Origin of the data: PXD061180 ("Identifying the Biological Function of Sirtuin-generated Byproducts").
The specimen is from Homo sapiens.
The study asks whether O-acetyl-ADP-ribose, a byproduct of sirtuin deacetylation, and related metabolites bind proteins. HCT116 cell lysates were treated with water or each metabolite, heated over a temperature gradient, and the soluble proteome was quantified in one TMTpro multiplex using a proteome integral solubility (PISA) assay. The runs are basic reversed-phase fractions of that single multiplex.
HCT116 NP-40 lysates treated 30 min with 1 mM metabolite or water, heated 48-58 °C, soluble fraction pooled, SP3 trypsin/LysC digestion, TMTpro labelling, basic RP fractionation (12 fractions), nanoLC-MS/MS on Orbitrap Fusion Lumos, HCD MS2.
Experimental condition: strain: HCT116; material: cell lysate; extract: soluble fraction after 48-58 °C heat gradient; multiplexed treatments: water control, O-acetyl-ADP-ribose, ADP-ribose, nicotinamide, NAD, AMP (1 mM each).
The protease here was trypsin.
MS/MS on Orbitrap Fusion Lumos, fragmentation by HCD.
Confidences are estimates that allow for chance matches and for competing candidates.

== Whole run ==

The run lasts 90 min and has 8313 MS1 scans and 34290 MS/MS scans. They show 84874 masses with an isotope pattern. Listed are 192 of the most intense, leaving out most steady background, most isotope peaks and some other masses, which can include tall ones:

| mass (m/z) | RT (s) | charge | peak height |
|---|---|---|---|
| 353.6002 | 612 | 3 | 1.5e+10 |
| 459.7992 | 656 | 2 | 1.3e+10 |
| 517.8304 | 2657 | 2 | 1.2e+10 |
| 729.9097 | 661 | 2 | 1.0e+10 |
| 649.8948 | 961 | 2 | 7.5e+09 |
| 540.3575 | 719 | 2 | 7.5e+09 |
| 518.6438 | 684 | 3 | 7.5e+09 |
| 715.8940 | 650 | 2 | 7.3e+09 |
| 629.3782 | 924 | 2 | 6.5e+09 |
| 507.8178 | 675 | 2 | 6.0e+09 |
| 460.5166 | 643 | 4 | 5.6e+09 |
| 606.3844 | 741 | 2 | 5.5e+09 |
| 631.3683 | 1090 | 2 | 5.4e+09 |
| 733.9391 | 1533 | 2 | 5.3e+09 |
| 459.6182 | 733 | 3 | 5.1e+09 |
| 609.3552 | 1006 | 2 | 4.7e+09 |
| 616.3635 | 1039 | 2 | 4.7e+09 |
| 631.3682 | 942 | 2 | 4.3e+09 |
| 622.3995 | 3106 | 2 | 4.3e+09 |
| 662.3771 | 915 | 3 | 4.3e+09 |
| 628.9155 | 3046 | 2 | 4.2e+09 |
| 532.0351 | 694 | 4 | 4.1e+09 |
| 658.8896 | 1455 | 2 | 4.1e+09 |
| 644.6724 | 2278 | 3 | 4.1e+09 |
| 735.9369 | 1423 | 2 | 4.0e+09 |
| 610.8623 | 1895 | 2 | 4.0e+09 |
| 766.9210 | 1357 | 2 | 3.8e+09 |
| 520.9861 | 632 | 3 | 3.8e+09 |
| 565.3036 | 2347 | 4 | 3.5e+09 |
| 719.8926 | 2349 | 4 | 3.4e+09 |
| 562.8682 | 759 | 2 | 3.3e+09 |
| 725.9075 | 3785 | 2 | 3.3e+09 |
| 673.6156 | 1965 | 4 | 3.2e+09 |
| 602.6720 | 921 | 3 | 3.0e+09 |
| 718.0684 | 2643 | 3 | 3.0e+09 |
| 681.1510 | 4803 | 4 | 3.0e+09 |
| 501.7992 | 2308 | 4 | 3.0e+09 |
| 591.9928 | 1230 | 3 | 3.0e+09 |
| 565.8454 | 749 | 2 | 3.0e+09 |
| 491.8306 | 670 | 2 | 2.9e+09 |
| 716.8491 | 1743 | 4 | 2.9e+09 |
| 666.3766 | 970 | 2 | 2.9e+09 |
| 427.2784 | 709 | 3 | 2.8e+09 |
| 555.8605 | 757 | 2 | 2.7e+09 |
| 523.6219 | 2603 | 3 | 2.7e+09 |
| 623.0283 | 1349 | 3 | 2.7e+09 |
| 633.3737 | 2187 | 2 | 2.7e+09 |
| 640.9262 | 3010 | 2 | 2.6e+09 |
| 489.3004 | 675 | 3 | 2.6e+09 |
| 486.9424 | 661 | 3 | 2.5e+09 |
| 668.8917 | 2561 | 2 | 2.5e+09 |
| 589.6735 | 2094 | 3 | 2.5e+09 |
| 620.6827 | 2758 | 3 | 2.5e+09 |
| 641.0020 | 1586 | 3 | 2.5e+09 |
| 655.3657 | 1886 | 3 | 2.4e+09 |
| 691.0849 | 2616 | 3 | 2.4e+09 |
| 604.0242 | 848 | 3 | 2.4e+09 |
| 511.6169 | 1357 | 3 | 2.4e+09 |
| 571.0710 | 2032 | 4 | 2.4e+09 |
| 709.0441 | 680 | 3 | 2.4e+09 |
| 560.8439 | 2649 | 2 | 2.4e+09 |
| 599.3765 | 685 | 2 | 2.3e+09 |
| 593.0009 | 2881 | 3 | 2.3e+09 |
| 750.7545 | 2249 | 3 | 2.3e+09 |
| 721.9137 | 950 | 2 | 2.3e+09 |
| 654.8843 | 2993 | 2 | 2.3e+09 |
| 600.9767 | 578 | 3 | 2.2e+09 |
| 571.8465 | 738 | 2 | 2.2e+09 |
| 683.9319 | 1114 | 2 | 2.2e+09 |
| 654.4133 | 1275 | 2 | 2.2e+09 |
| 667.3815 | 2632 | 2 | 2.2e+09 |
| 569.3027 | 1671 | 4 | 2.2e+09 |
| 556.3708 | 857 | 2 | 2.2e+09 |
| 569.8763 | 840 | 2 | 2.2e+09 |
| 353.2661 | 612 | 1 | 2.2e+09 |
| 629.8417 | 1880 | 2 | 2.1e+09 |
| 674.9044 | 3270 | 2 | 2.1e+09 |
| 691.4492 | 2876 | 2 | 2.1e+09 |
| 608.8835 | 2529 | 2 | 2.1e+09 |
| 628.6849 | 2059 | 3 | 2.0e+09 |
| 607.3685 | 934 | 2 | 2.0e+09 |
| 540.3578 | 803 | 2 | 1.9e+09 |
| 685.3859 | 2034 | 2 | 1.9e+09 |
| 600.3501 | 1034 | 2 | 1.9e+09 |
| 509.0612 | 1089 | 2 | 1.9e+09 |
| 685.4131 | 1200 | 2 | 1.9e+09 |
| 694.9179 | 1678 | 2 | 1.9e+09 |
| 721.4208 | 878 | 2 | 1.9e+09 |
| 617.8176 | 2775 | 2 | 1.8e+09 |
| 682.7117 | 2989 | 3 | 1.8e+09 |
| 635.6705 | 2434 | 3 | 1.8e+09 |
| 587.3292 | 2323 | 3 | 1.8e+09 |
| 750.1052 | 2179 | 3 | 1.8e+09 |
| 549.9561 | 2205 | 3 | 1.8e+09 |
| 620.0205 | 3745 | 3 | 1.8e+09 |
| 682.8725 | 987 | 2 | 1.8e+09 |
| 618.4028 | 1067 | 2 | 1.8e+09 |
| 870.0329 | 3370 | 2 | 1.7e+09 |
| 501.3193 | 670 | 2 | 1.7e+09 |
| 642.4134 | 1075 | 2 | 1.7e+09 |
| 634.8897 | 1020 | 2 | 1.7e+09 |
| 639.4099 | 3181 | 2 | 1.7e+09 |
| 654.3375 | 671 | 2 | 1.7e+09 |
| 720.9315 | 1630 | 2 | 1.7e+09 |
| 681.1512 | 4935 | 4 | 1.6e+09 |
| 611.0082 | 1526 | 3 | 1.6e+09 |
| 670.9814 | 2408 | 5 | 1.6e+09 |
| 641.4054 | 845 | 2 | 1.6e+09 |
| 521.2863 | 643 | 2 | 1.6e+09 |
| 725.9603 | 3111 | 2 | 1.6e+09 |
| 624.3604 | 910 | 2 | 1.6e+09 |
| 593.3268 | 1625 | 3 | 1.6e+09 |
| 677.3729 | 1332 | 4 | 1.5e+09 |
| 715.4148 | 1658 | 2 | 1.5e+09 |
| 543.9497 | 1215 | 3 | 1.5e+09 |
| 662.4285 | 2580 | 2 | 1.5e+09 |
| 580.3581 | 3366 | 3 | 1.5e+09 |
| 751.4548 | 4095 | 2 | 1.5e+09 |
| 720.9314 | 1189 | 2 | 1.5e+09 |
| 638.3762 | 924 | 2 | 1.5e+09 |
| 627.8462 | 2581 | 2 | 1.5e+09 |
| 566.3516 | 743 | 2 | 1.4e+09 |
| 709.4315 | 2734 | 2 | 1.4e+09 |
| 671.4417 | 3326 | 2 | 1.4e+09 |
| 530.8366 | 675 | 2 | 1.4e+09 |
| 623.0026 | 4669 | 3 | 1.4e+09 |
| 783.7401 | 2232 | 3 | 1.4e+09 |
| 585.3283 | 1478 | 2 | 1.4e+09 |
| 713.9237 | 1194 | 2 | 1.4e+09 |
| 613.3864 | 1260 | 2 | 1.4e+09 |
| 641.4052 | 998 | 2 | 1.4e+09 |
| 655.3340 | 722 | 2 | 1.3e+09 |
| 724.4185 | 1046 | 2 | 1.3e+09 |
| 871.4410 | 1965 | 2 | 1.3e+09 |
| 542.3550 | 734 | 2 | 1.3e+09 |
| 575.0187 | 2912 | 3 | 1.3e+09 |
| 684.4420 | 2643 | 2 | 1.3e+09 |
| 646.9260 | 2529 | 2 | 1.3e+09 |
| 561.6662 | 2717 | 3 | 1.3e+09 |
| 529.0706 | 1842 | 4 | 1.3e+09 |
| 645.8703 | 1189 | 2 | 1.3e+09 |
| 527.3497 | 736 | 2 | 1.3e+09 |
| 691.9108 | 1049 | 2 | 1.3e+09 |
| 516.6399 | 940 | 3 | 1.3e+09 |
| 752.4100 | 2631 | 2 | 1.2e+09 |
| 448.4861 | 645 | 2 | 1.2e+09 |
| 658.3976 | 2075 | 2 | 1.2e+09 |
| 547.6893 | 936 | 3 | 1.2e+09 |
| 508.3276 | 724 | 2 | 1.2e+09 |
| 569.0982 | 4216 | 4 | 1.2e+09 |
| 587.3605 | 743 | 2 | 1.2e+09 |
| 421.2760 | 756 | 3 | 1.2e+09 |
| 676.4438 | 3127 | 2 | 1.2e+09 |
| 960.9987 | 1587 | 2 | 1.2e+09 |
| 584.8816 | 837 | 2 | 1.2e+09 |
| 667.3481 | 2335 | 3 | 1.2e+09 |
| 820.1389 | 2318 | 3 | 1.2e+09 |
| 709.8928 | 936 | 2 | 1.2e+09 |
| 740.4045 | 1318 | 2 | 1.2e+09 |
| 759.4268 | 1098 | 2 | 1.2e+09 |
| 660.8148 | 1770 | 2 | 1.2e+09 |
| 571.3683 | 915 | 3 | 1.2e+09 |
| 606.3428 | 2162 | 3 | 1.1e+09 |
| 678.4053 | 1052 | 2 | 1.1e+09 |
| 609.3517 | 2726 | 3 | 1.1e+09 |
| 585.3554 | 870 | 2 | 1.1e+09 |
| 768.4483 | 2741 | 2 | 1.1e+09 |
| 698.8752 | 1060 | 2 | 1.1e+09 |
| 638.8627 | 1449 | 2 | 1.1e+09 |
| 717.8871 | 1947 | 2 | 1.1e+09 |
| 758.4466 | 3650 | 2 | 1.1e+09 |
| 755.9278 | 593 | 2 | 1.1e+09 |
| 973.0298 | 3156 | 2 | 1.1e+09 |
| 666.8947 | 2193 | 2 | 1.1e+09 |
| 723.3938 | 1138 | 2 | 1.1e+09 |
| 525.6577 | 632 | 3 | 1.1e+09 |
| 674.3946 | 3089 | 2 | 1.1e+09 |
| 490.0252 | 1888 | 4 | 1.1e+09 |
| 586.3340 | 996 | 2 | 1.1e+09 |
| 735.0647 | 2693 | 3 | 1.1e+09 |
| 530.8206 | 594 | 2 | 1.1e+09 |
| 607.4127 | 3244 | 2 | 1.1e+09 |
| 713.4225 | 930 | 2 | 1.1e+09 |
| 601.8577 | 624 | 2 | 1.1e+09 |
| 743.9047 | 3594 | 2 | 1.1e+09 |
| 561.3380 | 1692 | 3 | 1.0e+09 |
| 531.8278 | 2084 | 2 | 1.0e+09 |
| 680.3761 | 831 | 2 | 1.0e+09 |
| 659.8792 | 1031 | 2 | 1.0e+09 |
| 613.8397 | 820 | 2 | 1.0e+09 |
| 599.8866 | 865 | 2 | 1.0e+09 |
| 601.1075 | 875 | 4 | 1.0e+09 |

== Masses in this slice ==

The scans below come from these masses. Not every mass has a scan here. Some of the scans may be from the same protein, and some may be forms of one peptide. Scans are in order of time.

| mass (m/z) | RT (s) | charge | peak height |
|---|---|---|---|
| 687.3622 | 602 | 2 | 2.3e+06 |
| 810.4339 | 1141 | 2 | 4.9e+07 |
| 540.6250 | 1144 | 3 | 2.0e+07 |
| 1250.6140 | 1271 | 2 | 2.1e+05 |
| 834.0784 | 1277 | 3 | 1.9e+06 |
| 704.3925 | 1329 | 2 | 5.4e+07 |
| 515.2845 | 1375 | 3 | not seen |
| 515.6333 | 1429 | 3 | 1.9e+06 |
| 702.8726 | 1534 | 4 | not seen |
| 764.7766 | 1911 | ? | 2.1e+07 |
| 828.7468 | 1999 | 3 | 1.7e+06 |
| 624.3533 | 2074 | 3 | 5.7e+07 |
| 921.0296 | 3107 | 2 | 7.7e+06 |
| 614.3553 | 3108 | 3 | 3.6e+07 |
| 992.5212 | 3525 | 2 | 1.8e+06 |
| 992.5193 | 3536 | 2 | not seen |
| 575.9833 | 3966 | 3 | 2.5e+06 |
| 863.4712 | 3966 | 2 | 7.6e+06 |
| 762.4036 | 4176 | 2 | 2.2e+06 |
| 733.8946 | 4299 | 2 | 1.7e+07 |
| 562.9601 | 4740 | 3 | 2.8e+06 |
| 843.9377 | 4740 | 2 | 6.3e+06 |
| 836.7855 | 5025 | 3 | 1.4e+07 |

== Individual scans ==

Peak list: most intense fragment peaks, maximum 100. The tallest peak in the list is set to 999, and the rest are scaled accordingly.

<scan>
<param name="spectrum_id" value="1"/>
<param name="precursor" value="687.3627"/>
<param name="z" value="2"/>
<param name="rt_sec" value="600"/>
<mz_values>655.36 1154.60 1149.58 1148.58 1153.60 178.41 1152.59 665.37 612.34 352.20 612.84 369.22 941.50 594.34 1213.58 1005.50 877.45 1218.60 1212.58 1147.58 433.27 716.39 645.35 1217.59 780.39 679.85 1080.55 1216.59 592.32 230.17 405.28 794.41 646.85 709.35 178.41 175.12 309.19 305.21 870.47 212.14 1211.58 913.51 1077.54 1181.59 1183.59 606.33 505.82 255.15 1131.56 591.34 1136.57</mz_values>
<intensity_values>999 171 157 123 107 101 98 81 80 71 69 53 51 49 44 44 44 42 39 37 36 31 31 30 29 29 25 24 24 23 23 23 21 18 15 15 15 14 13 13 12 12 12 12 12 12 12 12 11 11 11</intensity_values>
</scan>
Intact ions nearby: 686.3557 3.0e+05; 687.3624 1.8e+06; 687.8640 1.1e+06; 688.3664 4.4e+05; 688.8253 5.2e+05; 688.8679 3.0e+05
Interpreted peaks: 175.12: y1, 369.22: y3, 594.34: y6, 665.37: y7, 794.41: y8, 433.27: b1, 709.35: b3, 780.39: b4, 1005.50: b7, 255.15: y2-NH3, 352.20: y3-NH3, 877.45: y9-CH4SO, 645.35: b3-CH4SO, 716.39: b4-CH4SO, 870.47: b6-CH4SO, 941.50: b7-CH4SO, 1181.59: b9-H2O, 405.28: a1, 655.36: p-CH4SO++, 305.21: intact tag
Plausible peptides: {"(tmtpro)-QM(ox)EAPGAPPR": 0.99}

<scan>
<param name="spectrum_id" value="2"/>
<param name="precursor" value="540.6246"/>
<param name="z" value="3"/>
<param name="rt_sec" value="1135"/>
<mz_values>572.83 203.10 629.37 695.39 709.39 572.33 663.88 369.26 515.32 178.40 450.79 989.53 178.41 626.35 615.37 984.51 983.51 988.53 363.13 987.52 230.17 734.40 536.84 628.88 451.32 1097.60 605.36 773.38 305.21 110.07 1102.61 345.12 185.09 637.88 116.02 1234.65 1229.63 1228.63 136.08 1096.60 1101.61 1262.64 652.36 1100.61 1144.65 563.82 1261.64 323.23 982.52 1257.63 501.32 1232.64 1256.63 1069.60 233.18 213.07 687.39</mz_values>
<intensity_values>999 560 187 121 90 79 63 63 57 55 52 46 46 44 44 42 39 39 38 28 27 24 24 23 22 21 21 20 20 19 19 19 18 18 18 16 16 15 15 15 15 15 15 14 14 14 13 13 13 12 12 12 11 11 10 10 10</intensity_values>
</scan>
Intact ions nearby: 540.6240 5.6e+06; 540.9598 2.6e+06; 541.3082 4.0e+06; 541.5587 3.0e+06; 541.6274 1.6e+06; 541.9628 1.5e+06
Interpreted peaks: 203.10: y2, 363.13: y3, 369.26: b1++, 450.79: b2++, 515.32: b3++, 1144.65: b4, 572.83: b4++, 629.37: b5++, 709.39: b6++, 185.09: y2-H2O, 345.12: y3-H2O, 563.82: b4-H2O++, 136.08: Y immonium, 305.21: intact tag
Plausible peptides: {"(tmtpro)-K(tmtpro)YEDIC(cam)PS": 0.99}

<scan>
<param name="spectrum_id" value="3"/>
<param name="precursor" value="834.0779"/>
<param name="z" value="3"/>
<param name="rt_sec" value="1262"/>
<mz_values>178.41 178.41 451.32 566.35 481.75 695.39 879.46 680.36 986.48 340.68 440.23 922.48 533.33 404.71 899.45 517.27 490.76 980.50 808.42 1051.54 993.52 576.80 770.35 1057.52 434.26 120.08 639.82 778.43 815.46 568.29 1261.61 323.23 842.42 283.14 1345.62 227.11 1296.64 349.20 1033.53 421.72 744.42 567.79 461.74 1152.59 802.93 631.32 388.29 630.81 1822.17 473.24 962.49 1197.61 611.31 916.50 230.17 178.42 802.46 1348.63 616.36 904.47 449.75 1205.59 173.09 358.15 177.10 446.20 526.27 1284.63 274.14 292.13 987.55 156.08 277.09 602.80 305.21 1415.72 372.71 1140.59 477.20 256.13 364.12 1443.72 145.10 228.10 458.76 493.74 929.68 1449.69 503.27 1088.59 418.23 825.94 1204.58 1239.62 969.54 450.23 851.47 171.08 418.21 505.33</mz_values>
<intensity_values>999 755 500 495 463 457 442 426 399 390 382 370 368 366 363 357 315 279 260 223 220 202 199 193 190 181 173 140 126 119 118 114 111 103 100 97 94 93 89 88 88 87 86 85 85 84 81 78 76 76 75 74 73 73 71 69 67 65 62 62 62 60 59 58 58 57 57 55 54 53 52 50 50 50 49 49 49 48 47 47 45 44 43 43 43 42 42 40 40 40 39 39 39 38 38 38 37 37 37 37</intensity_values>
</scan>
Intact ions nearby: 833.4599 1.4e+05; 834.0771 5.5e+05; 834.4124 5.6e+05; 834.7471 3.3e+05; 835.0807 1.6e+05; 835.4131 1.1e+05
Interpreted peaks: 451.32: y1, 566.35: y2, 695.39: y3, 842.42: y4, 421.72: y4++, 899.45: y5, 450.23: y5++, 986.48: y6, 493.74: y6++, 1057.52: y7, 1204.58: y8, 1261.61: y9, 1348.63: y10, 1449.69: y11, 434.26: b1, 533.33: b2, 680.36: b3, 808.42: b4, 879.46: b5, 980.50: b6, 1051.54: b7, 1152.59: b8, 1239.62: b9, 1296.64: b10, 1443.72: b11, 778.43: y4-CH4SO, 418.23: y5-CH4SO++, 922.48: y6-CH4SO, 461.74: y6-CH4SO++, 993.52: y7-CH4SO, 1140.59: y8-CH4SO, 1197.61: y9-CH4SO, 1284.63: y10-CH4SO, 616.36: b3-CH4SO, 744.42: b4-CH4SO, 815.46: b5-CH4SO, 916.50: b6-CH4SO, 962.49: b6-H2O, 987.55: b7-CH4SO, 1033.53: b7-H2O, 1088.59: b8-CH4SO, 505.33: a2, 1415.72: a11, 145.10: int. AT-CO, 173.09: int. AT, 256.13: int. TAT-H2O, 274.14: int. TAT, 277.09: int. M(ox)E, 292.13: int. SGF, 120.08: F immonium, 305.21: intact tag
Plausible peptides: {"(tmtpro)-EVM(ox)QATATSGFASGM(ox)EDK(tmtpro)": 0.99}

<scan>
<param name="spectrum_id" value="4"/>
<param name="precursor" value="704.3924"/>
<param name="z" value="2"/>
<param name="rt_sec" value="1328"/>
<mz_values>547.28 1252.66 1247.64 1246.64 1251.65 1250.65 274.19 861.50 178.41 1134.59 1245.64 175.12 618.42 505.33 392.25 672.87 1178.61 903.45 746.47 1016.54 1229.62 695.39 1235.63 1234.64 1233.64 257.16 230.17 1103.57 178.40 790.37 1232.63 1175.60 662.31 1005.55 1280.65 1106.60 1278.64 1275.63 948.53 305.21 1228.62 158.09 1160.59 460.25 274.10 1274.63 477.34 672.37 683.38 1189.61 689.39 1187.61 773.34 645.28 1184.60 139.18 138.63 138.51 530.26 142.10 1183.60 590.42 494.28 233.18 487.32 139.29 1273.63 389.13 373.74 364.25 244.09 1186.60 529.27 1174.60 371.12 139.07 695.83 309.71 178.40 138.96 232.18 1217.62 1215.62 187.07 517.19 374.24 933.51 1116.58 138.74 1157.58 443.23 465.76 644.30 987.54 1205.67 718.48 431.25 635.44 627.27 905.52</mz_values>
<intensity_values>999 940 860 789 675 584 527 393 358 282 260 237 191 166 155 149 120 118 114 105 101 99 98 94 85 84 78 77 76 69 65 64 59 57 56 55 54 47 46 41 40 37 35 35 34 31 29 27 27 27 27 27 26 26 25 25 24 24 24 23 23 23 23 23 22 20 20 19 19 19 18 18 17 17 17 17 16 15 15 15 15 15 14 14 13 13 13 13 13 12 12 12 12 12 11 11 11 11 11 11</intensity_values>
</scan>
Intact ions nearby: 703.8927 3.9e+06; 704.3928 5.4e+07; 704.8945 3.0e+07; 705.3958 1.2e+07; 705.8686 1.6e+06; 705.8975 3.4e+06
Interpreted peaks: 175.12: y1, 274.19: y2, 460.25: y4, 547.28: y5, 662.31: y6, 790.37: y7, 903.45: y8, 1016.54: y9, 392.25: b1, 505.33: b2, 618.42: b3, 746.47: b4, 861.50: b5, 948.53: b6, 1005.55: b7, 1134.59: b8, 158.09: y1-NH3, 257.16: y2-NH3, 443.23: y4-NH3, 529.27: y5-H2O, 530.26: y5-NH3, 644.30: y6-H2O, 645.28: y6-NH3, 773.34: y7-NH3, 487.32: b2-H2O, 987.54: b7-H2O, 1116.58: b8-H2O, 364.25: a1, 477.34: a2, 590.42: a3, 718.48: a4, 1106.60: a8, 695.39: p-H2O++, 274.10: int. SGE, 389.13: int. DSGE, 305.21: intact tag
Plausible peptides: {"(tmtpro)-SLLQDSGEVR": 0.99}

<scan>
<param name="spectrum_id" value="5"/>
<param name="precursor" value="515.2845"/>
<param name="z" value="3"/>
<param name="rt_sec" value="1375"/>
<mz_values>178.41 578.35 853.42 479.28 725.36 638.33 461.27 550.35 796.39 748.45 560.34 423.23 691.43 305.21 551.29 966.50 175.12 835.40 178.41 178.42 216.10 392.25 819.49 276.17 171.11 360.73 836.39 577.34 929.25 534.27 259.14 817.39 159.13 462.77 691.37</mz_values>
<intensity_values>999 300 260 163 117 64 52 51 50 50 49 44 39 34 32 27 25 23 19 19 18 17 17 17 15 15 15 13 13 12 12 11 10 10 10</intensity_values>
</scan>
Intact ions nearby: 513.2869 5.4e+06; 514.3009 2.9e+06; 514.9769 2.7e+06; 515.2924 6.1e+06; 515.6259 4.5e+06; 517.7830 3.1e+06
Interpreted peaks: 175.12: y1, 276.17: y2, 423.23: y3, 551.29: y4, 638.33: y5, 725.36: y6, 796.39: y7, 853.42: y8, 966.50: y9, 392.25: b1, 479.28: b2, 578.35: b3, 691.43: b4, 748.45: b5, 819.49: b6, 259.14: y2-NH3, 534.27: y4-NH3, 835.40: y8-H2O, 836.39: y8-NH3, 461.27: b2-H2O, 560.34: b3-H2O, 550.35: a3, 171.11: int. IG, 216.10: int. SQ, 305.21: intact tag
Plausible peptides: {"(tmtpro)-SSVIGASSQFTR": 0.99}

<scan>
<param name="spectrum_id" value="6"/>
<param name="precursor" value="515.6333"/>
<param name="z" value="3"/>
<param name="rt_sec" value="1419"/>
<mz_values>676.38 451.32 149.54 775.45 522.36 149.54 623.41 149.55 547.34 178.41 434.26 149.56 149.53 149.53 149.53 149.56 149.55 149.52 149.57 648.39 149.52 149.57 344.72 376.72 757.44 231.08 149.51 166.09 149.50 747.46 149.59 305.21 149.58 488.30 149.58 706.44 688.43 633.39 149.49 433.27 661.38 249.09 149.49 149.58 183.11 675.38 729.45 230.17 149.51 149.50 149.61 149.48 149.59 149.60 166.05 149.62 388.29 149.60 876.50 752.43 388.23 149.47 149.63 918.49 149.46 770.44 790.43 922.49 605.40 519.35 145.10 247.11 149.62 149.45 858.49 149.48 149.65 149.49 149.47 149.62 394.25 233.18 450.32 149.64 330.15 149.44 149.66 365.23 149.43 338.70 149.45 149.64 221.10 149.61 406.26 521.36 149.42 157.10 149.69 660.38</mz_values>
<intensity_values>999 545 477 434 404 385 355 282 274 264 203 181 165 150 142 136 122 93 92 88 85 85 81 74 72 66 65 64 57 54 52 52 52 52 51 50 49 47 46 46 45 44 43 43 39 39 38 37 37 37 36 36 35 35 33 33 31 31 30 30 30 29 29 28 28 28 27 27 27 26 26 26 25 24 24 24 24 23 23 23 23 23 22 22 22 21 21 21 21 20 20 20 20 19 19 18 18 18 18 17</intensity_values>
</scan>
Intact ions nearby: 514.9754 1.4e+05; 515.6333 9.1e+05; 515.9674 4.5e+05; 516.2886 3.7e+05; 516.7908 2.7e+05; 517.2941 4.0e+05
Interpreted peaks: 451.32: y1, 522.36: y2, 623.41: y3, 770.44: y4, 434.26: b1, 547.34: b2, 676.38: b3, 775.45: b4, 922.49: b5, 605.40: y3-H2O, 706.44: y4-CH4SO, 752.43: y4-H2O, 376.72: y4-H2O++, 757.44: b4-H2O, 858.49: b5-CH4SO, 406.26: a1, 519.35: a2, 648.39: a3, 747.46: a4, 221.10: int. M(ox)T-CO, 231.08: int. M(ox)T-H2O, 247.11: int. VM(ox), 249.09: int. M(ox)T, 305.21: intact tag
Plausible peptides: {"(tmtpro)-ELEVM(ox)TAK(tmtpro)": 0.99}

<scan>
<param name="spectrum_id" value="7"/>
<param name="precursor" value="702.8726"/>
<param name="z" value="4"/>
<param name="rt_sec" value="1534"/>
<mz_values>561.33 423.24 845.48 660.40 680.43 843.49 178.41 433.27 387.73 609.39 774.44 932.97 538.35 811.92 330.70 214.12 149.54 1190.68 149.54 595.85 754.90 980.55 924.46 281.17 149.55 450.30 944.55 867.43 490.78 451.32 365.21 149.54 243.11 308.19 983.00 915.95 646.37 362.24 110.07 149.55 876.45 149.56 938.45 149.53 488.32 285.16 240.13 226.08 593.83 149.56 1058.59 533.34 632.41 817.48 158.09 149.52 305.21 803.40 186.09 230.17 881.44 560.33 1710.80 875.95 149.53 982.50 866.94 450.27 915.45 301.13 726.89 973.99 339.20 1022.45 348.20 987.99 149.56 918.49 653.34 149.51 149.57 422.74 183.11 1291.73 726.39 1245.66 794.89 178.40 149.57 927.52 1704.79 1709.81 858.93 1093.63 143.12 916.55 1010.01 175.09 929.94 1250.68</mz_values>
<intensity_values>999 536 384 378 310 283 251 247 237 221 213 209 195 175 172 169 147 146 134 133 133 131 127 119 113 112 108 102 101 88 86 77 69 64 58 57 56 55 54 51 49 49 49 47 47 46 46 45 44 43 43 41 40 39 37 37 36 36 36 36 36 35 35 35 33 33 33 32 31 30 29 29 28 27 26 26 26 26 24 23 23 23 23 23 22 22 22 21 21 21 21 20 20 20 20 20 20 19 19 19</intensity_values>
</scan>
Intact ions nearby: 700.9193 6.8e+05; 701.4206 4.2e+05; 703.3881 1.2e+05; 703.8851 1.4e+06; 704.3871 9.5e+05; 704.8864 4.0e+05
Interpreted peaks: 451.32: y1, 538.35: y2, 609.39: y3, 680.43: y4, 843.49: y5, 980.55: y6, 490.78: y6++, 1093.63: y7, 365.21: y7+++, 1190.68: y8, 595.85: y8++, 1291.73: y9, 646.37: y9++, 726.39: y10++, 754.90: y11++, 811.92: y12++, 875.95: y13++, 932.97: y14++, 982.50: y15++, 362.24: b1, 433.27: b2, 561.33: b3, 660.40: b4, 774.44: b5, 845.48: b6, 944.55: b7, 1058.59: b8, 803.40: y12-NH3++, 866.94: y13-H2O++, 867.43: y13-NH3++, 924.46: y14-NH3++, 973.99: y15-NH3++, 927.52: b7-NH3, 533.34: a3, 632.41: a4, 817.48: a6, 916.55: a7, 158.09: int. NA-CO, 186.09: int. NA, 214.12: int. VN, 243.11: int. NQ, 285.16: int. VNA, 301.13: int. HY, 348.20: int. PLH, 653.34: int. PLHYAA, 110.07: H immonium, 305.21: intact tag, 726.89: y10++ isotope, 876.45: y13++ isotope, 983.00: y15++ isotope
Plausible peptides: {"(tmtpro)-GAQVNAVNQNGC(cam)TPLHYAASK(tmtpro)": 0.99}

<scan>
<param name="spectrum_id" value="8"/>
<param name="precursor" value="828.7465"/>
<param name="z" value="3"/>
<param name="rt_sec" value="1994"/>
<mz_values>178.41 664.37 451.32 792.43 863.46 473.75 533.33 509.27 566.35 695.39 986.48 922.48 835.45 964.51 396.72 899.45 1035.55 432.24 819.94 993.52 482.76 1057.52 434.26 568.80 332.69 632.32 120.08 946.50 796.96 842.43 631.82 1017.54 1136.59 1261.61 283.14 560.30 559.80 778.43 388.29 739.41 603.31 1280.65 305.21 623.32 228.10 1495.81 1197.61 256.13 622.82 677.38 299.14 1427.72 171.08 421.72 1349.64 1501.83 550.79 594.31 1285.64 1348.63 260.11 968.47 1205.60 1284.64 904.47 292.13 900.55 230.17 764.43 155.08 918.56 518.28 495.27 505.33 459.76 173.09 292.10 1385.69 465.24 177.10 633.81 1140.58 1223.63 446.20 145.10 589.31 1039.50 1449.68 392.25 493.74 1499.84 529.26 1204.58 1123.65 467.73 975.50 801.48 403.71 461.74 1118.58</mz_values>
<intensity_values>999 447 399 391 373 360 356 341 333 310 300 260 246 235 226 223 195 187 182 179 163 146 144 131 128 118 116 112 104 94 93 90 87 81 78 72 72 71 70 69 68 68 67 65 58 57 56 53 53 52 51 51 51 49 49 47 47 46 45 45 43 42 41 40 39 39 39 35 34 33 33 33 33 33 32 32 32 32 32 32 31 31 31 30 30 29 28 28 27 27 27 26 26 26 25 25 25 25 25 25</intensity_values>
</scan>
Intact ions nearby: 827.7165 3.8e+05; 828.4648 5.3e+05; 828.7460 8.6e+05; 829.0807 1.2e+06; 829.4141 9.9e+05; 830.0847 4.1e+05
Relative to scan 3, the neutral mass is about 15.99 Da lighter. The peaks in common include that scan's y5, y6, y6++, y7, y8, y9, y10 and y11. Moved by the same mass: scan 3's b3 to 664.37, b4 to 792.43, b5 to 863.46, b6 to 964.51, b7 to 1035.55.
Interpreted peaks: 451.32: y1, 566.35: y2, 695.39: y3, 842.43: y4, 421.72: y4++, 899.45: y5, 986.48: y6, 493.74: y6++, 1057.52: y7, 529.26: y7++, 1204.58: y8, 1261.61: y9, 1348.63: y10, 1449.68: y11, 434.26: b1, 533.33: b2, 664.37: b3, 792.43: b4, 863.46: b5, 964.51: b6, 1035.55: b7, 1136.59: b8, 1223.63: b9, 1280.65: b10, 1427.72: b11, 677.38: y3-H2O, 778.43: y4-CH4SO, 835.45: y5-CH4SO, 922.48: y6-CH4SO, 968.47: y6-H2O, 461.74: y6-CH4SO++, 993.52: y7-CH4SO, 1039.50: y7-H2O, 1140.58: y8-CH4SO, 1197.61: y9-CH4SO, 1284.64: y10-CH4SO, 1385.69: y11-CH4SO, 946.50: b6-H2O, 1017.54: b7-H2O, 1118.58: b8-H2O, 505.33: a2, 764.43: a4, 145.10: int. AT-CO, 155.08: int. AT-H2O, 173.09: int. AT, 260.11: int. MQ, 292.10: int. SGM(ox), 292.13: int. SGF, 120.08: F immonium, 305.21: intact tag, 1285.64: y10-CH4SO isotope, 1349.64: y10 isotope
Plausible peptides: {"(tmtpro)-EVMQATATSGFASGM(ox)EDK(tmtpro)": 0.99}

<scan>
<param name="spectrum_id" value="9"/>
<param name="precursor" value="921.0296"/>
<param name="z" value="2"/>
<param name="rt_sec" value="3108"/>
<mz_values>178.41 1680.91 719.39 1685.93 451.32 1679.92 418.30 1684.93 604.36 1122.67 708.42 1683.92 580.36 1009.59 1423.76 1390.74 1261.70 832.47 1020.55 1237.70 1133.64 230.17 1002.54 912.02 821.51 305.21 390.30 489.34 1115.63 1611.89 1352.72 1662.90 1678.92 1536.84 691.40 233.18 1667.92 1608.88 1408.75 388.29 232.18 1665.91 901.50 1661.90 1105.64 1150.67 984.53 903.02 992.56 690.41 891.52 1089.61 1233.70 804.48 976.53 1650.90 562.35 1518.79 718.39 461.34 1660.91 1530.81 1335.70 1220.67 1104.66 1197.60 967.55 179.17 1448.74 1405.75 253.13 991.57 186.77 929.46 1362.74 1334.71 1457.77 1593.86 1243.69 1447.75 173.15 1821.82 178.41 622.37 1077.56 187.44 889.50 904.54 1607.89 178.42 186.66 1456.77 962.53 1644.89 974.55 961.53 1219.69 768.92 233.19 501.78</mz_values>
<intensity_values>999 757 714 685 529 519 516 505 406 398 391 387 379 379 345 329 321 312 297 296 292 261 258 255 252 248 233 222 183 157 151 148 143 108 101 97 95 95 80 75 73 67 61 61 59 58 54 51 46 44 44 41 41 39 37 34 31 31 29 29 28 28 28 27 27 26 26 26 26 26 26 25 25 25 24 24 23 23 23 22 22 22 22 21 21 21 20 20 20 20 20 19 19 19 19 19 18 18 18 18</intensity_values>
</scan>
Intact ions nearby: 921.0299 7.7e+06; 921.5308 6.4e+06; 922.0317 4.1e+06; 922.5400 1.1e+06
Interpreted peaks: 451.32: y1, 580.36: y2, 708.42: y3, 821.51: y4, 1009.59: y6, 1122.67: y7, 1237.70: y8, 1352.72: y9, 1423.76: y10, 418.30: b1, 489.34: b2, 604.36: b3, 719.39: b4, 832.47: b5, 1020.55: b7, 1133.64: b8, 1261.70: b9, 1390.74: b10, 562.35: y2-H2O, 690.41: y3-H2O, 691.40: y3-NH3, 804.48: y4-NH3, 904.54: y5-H2O, 991.57: y6-H2O, 992.56: y6-NH3, 1104.66: y7-H2O, 1105.64: y7-NH3, 1219.69: y8-H2O, 1220.67: y8-NH3, 1334.71: y9-H2O, 1335.70: y9-NH3, 1405.75: y10-H2O, 901.50: b6-H2O, 1002.54: b7-H2O, 1115.63: b8-H2O, 1243.69: b9-H2O, 390.30: a1, 461.34: a2, 1233.70: a9, 1362.74: a10, 912.02: p-H2O++, 305.21: intact tag
Plausible peptides: {"(tmtpro)-LADDLSTLQEK(tmtpro)": 0.99}

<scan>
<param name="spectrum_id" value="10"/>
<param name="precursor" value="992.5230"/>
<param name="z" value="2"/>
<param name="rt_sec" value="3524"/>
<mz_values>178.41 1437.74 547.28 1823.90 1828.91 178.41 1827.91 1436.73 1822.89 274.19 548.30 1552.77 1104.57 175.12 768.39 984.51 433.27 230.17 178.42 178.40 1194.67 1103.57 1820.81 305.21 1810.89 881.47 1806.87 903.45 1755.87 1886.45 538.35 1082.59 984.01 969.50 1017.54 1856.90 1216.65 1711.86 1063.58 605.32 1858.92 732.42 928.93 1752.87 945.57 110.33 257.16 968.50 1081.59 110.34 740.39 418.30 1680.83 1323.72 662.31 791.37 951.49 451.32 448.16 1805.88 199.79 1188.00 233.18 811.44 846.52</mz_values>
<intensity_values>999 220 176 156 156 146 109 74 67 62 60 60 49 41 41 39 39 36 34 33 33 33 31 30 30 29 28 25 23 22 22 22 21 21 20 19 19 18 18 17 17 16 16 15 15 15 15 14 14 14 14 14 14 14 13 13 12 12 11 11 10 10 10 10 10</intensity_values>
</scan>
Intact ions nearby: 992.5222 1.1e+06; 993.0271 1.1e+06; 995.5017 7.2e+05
Relative to scan 4, this peptide measures about 576.26 Da heavier. Shared peaks include scan 4's y1, y2, y5, y6 and y8. Shifted by that mass: that scan's b1 to 968.50 (b6 here), b2 to 1081.59 (b7 here), b3 to 1194.67 (b8 here).
Interpreted peaks: 175.12: y1, 274.19: y2, 547.28: y5, 662.31: y6, 903.45: y8, 1103.57: y10, 1216.65: y11, 1436.73: y13, 433.27: b1, 548.30: b2, 605.32: b3, 768.39: b4, 881.47: b5, 968.50: b6, 1081.59: b7, 1194.67: b8, 257.16: y2-NH3, 1063.58: b7-H2O, 740.39: a4, 984.01: p-NH3++, 305.21: intact tag, 984.51: p-NH3++ isotope
Plausible peptides: {"(tmtpro)-QDGYLSLLQDSGEVR": 0.99}

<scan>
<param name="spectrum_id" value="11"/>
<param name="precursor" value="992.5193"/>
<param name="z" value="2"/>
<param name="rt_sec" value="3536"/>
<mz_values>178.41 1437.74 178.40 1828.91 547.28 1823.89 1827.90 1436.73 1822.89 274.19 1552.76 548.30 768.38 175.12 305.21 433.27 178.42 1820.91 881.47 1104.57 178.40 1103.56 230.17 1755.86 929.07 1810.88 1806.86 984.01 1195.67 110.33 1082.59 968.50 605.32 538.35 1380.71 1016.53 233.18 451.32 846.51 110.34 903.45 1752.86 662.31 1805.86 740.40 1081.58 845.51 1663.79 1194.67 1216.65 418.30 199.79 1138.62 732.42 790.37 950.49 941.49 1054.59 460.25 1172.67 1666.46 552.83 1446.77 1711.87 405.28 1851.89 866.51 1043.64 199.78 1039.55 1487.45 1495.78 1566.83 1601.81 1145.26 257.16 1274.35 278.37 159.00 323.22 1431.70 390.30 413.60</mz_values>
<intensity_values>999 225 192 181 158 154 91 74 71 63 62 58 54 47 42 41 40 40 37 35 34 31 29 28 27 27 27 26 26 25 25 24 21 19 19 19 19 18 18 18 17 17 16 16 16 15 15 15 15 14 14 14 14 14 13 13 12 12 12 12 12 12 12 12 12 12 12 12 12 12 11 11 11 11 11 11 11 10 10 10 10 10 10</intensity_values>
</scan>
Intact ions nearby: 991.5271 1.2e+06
Same precursor as scan 10 and at about the same time. Recurring here: that scan's y1, y2, y5, y6, y8, y10, y11 and y13.
Interpreted peaks: 175.12: y1, 274.19: y2, 460.25: y4, 547.28: y5, 662.31: y6, 790.37: y7, 903.45: y8, 1016.53: y9, 1103.56: y10, 1216.65: y11, 1436.73: y13, 433.27: b1, 548.30: b2, 605.32: b3, 768.38: b4, 881.47: b5, 968.50: b6, 1081.58: b7, 1194.67: b8, 257.16: y2-NH3, 950.49: b6-H2O, 405.28: a1, 984.01: p-NH3++, 305.21: intact tag, 1104.57: y10 isotope
Plausible peptides: {"(tmtpro)-QDGYLSLLQDSGEVR": 0.99}

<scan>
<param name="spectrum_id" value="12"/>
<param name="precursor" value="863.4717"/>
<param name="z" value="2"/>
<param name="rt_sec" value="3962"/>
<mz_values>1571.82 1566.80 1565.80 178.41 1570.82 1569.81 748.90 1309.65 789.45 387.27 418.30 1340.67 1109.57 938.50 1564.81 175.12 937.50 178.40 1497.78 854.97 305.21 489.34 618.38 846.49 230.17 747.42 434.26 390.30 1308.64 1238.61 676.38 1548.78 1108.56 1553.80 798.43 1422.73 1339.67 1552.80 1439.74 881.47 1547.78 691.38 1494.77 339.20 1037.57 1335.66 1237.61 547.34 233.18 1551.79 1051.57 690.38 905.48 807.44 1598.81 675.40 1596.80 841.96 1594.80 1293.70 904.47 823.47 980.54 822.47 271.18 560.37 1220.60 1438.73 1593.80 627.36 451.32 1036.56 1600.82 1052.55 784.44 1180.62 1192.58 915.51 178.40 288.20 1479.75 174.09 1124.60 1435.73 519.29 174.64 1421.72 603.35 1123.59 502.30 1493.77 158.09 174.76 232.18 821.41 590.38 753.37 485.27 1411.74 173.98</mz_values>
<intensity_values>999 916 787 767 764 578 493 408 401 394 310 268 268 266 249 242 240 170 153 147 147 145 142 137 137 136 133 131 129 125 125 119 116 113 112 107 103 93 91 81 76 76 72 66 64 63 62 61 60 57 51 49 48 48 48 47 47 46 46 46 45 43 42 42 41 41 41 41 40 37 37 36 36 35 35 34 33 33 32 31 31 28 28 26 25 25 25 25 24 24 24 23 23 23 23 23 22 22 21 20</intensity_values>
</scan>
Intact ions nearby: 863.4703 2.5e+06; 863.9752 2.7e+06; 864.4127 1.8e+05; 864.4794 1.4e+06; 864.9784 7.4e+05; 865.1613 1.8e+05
Interpreted peaks: 175.12: y1, 288.20: y2, 387.27: y3, 502.30: y4, 603.35: y5, 690.38: y6, 789.45: y7, 904.47: y8, 1108.56: y10, 1237.61: y11, 1308.64: y12, 418.30: b1, 489.34: b2, 618.38: b3, 675.40: b4, 822.47: b5, 937.50: b6, 1036.56: b7, 1123.59: b8, 1339.67: b10, 1438.73: b11, 158.09: y1-NH3, 271.18: y2-NH3, 485.27: y4-NH3, 390.30: a1, 590.38: a3, 305.21: intact tag, 823.47: b5 isotope, 905.48: y8 isotope, 938.50: b6 isotope, 1124.60: b8 isotope
Plausible peptides: {"(tmtpro)-LAEGFDVSTDVIR": 0.99}

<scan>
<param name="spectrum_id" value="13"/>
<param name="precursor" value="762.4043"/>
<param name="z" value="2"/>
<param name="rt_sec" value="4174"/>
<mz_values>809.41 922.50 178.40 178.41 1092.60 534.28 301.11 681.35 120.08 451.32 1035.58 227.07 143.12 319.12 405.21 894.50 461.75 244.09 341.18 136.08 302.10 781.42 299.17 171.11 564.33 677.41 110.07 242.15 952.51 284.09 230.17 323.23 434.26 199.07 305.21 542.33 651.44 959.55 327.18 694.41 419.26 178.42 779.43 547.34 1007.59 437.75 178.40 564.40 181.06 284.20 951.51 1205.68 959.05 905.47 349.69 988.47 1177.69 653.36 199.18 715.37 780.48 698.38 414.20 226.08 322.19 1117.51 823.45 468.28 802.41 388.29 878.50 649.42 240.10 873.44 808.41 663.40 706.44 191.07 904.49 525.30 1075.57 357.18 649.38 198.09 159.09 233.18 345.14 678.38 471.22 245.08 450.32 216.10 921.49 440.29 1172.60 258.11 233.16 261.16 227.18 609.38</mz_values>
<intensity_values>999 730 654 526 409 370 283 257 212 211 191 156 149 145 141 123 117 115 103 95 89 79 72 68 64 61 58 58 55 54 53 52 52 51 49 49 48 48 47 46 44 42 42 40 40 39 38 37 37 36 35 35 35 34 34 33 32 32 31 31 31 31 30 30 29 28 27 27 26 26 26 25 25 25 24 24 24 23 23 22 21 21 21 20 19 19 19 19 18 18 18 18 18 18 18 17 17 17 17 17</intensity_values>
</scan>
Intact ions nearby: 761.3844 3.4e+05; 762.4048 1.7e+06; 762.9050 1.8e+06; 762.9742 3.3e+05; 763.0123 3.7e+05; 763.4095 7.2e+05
Interpreted peaks: 191.07: y2, 319.12: y3, 419.26: b1, 534.28: b2, 681.35: b3, 809.41: b4, 922.50: b5, 1035.58: b6, 1092.60: b7, 1205.68: b8, 301.11: y3-H2O, 302.10: y3-NH3, 414.20: y4-H2O, 471.22: y5-H2O, 904.49: b5-H2O, 905.47: b5-NH3, 1075.57: b7-NH3, 653.36: a3, 781.42: a4, 894.50: a5, 1007.59: a6, 1177.69: a8, 143.12: int. IG-CO, 171.11: int. IG, 199.18: int. LI-CO, 216.10: int. QD-CO, 227.18: int. LI, 242.15: int. QL, 244.09: int. QD, 284.20: int. LIG, 299.17: int. GIQ, 357.18: int. IQD, 120.08: F immonium, 305.21: intact tag
Plausible peptides: {"(tmtpro)-NDFQLIGIQDG": 0.99}

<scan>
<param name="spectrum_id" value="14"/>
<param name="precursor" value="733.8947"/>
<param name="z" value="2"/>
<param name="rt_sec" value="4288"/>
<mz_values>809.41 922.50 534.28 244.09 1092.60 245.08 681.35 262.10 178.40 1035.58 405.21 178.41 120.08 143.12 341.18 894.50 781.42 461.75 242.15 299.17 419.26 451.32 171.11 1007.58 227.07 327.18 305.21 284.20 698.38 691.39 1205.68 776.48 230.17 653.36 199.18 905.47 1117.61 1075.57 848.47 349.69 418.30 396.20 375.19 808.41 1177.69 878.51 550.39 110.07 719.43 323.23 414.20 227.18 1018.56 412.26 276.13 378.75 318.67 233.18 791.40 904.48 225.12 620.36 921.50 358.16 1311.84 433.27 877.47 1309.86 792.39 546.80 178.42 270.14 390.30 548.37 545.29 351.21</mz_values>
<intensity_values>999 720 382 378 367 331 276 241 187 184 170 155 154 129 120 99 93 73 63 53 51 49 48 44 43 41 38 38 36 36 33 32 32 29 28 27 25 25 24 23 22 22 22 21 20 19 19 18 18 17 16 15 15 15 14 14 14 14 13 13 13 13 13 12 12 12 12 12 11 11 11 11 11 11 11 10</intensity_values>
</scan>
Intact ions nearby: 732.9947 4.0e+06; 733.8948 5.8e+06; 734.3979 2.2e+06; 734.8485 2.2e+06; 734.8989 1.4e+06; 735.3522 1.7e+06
Relative to scan 13, the neutral mass is about 57.02 Da lighter. The peaks in common include that scan's b1, b2, b3, b4, b5, b6, b7 and b8. Shifted by that mass: that scan's y3 to 262.10 (y2 here).
Interpreted peaks: 262.10: y2, 375.19: y3, 545.29: y5, 419.26: b1, 534.28: b2, 681.35: b3, 809.41: b4, 922.50: b5, 1035.58: b6, 1092.60: b7, 1205.68: b8, 244.09: y2-H2O, 245.08: y2-NH3, 358.16: y3-NH3, 414.20: y4-H2O, 791.40: b4-H2O, 792.39: b4-NH3, 904.48: b5-H2O, 905.47: b5-NH3, 1018.56: b6-NH3, 1075.57: b7-NH3, 653.36: a3, 781.42: a4, 894.50: a5, 1007.58: a6, 1177.69: a8, 143.12: int. IG-CO, 171.11: int. IG, 199.18: int. LI-CO, 227.18: int. LI, 242.15: int. QL, 276.13: int. FQ, 284.20: int. LIG, 299.17: int. GIQ, 412.26: int. QLIG, 120.08: F immonium, 305.21: intact tag
Plausible peptides: {"(tmtpro)-NDFQLIGIQD": 0.99}

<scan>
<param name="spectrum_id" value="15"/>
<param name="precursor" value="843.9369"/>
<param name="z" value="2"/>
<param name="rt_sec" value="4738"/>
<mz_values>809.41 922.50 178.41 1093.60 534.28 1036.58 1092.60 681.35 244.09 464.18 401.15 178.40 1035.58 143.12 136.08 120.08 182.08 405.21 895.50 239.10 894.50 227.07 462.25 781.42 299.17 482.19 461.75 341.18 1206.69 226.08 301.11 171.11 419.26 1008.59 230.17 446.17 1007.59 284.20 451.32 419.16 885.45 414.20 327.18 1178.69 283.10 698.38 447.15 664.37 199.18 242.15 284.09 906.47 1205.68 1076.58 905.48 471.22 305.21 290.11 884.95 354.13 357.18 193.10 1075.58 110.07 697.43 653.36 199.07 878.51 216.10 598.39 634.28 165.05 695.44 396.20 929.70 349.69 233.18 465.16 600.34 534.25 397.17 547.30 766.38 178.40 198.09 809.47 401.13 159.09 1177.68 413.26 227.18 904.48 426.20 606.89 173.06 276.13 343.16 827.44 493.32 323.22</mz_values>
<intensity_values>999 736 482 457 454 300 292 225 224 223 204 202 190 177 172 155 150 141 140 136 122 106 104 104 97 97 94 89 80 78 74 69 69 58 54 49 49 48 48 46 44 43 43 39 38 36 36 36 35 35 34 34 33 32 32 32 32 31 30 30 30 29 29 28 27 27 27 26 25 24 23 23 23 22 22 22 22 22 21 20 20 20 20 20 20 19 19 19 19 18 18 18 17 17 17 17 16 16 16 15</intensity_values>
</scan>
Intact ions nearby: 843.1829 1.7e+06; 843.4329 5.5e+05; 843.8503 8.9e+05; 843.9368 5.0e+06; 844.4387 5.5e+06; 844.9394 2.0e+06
Against scan 13, the neutral mass is about 163.07 Da heavier. Shared peaks include that scan's b1, b2, b3, b4, b5, b6, b7 and b8. Moved by the same mass: scan 13's y2 to 354.13 (y3 here), y3 to 482.19 (y4 here).
Interpreted peaks: 182.08: y1, 239.10: y2, 354.13: y3, 482.19: y4, 419.26: b1, 534.28: b2, 681.35: b3, 809.41: b4, 922.50: b5, 1035.58: b6, 1092.60: b7, 1205.68: b8, 464.18: y4-H2O, 465.16: y4-NH3, 634.28: y6-H2O, 904.48: b5-H2O, 905.48: b5-NH3, 1075.58: b7-NH3, 653.36: a3, 781.42: a4, 894.50: a5, 1007.59: a6, 1177.68: a8, 143.12: int. IG-CO, 171.11: int. IG, 173.06: int. DG, 199.18: int. LI-CO, 216.10: int. QD-CO, 227.18: int. LI, 242.15: int. QL, 244.09: int. QD, 276.13: int. FQ, 284.20: int. LIG, 299.17: int. GIQ, 301.11: int. QDG, 357.18: int. IQD, 414.20: int. GIQD, 120.08: F immonium, 136.08: Y immonium, 305.21: intact tag, 895.50: a5 isotope, 906.47: b5-NH3 isotope, 1008.59: a6 isotope, 1076.58: b7-NH3 isotope
Plausible peptides: {"(tmtpro)-NDFQLIGIQDGY": 0.99}

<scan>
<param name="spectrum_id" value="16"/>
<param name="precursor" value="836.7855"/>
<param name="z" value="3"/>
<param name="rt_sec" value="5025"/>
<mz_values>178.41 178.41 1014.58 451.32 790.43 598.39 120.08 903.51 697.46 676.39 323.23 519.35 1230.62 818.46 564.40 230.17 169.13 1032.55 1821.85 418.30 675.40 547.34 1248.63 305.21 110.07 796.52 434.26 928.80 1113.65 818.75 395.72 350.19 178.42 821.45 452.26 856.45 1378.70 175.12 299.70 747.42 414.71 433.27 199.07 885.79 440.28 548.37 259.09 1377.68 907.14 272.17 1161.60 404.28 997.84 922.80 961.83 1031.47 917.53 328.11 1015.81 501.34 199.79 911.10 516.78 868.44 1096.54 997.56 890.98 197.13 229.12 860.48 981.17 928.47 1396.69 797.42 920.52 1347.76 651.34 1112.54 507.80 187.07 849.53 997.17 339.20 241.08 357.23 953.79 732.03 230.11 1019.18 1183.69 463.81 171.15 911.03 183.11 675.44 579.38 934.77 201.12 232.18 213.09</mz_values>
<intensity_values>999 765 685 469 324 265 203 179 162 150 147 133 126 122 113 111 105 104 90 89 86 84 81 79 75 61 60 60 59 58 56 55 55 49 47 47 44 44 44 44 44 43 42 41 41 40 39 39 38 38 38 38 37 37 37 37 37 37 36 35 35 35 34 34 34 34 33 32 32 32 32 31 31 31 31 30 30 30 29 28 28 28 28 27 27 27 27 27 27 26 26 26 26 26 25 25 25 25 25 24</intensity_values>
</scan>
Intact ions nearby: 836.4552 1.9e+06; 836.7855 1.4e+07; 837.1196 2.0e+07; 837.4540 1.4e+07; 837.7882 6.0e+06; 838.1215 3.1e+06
Interpreted peaks: 175.12: y1, 272.17: y2, 676.39: y6, 747.42: y7, 818.46: y8, 917.53: y9, 1014.58: y10, 507.80: y10++, 1113.65: y11, 1347.76: y13, 434.26: b1, 547.34: b2, 675.40: b3, 790.43: b4, 903.51: b5, 1032.55: b6, 1161.60: b7, 1248.63: b8, 997.56: y10-NH3, 1230.62: b8-H2O, 1377.68: b9-H2O, 519.35: a2, 339.20: int. PVAA, 110.07: H immonium, 120.08: F immonium, 305.21: intact tag, 1378.70: b9-H2O isotope
Plausible peptides: {"(tmtpro)-EIQDLEESFVPVAAPLGHPR": 0.99}

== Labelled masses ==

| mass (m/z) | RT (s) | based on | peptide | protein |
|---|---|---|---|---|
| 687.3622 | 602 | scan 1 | (tmtpro)-QM(ox)EAPGAPPR | NGRN |
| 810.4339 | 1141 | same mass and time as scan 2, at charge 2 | (tmtpro)-K(tmtpro)YEDIC(cam)PS | EIF5A (or a close relative) |
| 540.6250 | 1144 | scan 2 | (tmtpro)-K(tmtpro)YEDIC(cam)PS | EIF5A (or a close relative) |
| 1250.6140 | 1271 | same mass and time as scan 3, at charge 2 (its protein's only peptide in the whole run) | (tmtpro)-EVM(ox)QATATSGFASGM(ox)EDK(tmtpro) | WAC (rests on one peptide) |
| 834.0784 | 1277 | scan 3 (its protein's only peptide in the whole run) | (tmtpro)-EVM(ox)QATATSGFASGM(ox)EDK(tmtpro) | WAC (rests on one peptide) |
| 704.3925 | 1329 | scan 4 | (tmtpro)-SLLQDSGEVR | EIF5A |
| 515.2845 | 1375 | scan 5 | (tmtpro)-SSVIGASSQFTR | PDCL |
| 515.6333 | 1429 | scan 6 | (tmtpro)-ELEVM(ox)TAK(tmtpro) | NUMA1 |
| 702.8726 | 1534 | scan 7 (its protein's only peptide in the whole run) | (tmtpro)-GAQVNAVNQNGC(cam)TPLHYAASK(tmtpro) | PSMD10 (rests on one peptide) |
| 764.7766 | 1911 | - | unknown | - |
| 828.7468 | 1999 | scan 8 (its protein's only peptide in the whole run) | (tmtpro)-EVMQATATSGFASGM(ox)EDK(tmtpro) | WAC (rests on one peptide) |
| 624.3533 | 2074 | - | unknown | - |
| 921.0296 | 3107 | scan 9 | (tmtpro)-LADDLSTLQEK(tmtpro) | NUMA1 |
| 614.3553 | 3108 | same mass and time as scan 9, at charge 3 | (tmtpro)-LADDLSTLQEK(tmtpro) | NUMA1 |
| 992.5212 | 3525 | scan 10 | (tmtpro)-QDGYLSLLQDSGEVR | EIF5A |
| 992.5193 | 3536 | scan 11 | (tmtpro)-QDGYLSLLQDSGEVR | EIF5A |
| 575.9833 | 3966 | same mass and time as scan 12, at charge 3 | (tmtpro)-LAEGFDVSTDVIR | NGRN |
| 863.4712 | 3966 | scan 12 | (tmtpro)-LAEGFDVSTDVIR | NGRN |
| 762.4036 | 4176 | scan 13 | (tmtpro)-NDFQLIGIQDG | EIF5A (or a close relative) |
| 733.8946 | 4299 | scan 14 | (tmtpro)-NDFQLIGIQD | EIF5A (or a close relative) |
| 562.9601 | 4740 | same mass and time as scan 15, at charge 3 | (tmtpro)-NDFQLIGIQDGY | EIF5A (or a close relative) |
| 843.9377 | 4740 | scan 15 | (tmtpro)-NDFQLIGIQDGY | EIF5A (or a close relative) |
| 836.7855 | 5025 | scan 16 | (tmtpro)-EIQDLEESFVPVAAPLGHPR | NGRN |

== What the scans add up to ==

- Scans 1, 12 and 16: 3 peptides of Neugrin (NGRN, Q9NPE2). These scans cover residues 72-81, 107-119 and 213-232 of its 291 residues.
- Scans 2, 4, 10, 11, 13, 14 and 15: 6 peptides of Eukaryotic translation initiation factor 5A-1 (EIF5A, P63241). These scans cover residues 68-75 and 87-109 of its 154 residues. 4 of the peptides could also come from a close relative.
- Scans 6 and 9: 2 peptides of Nuclear mitotic apparatus protein 1 (NUMA1, Q14980). These scans cover residues 898-908 and 1504-1511 of its 2115 residues.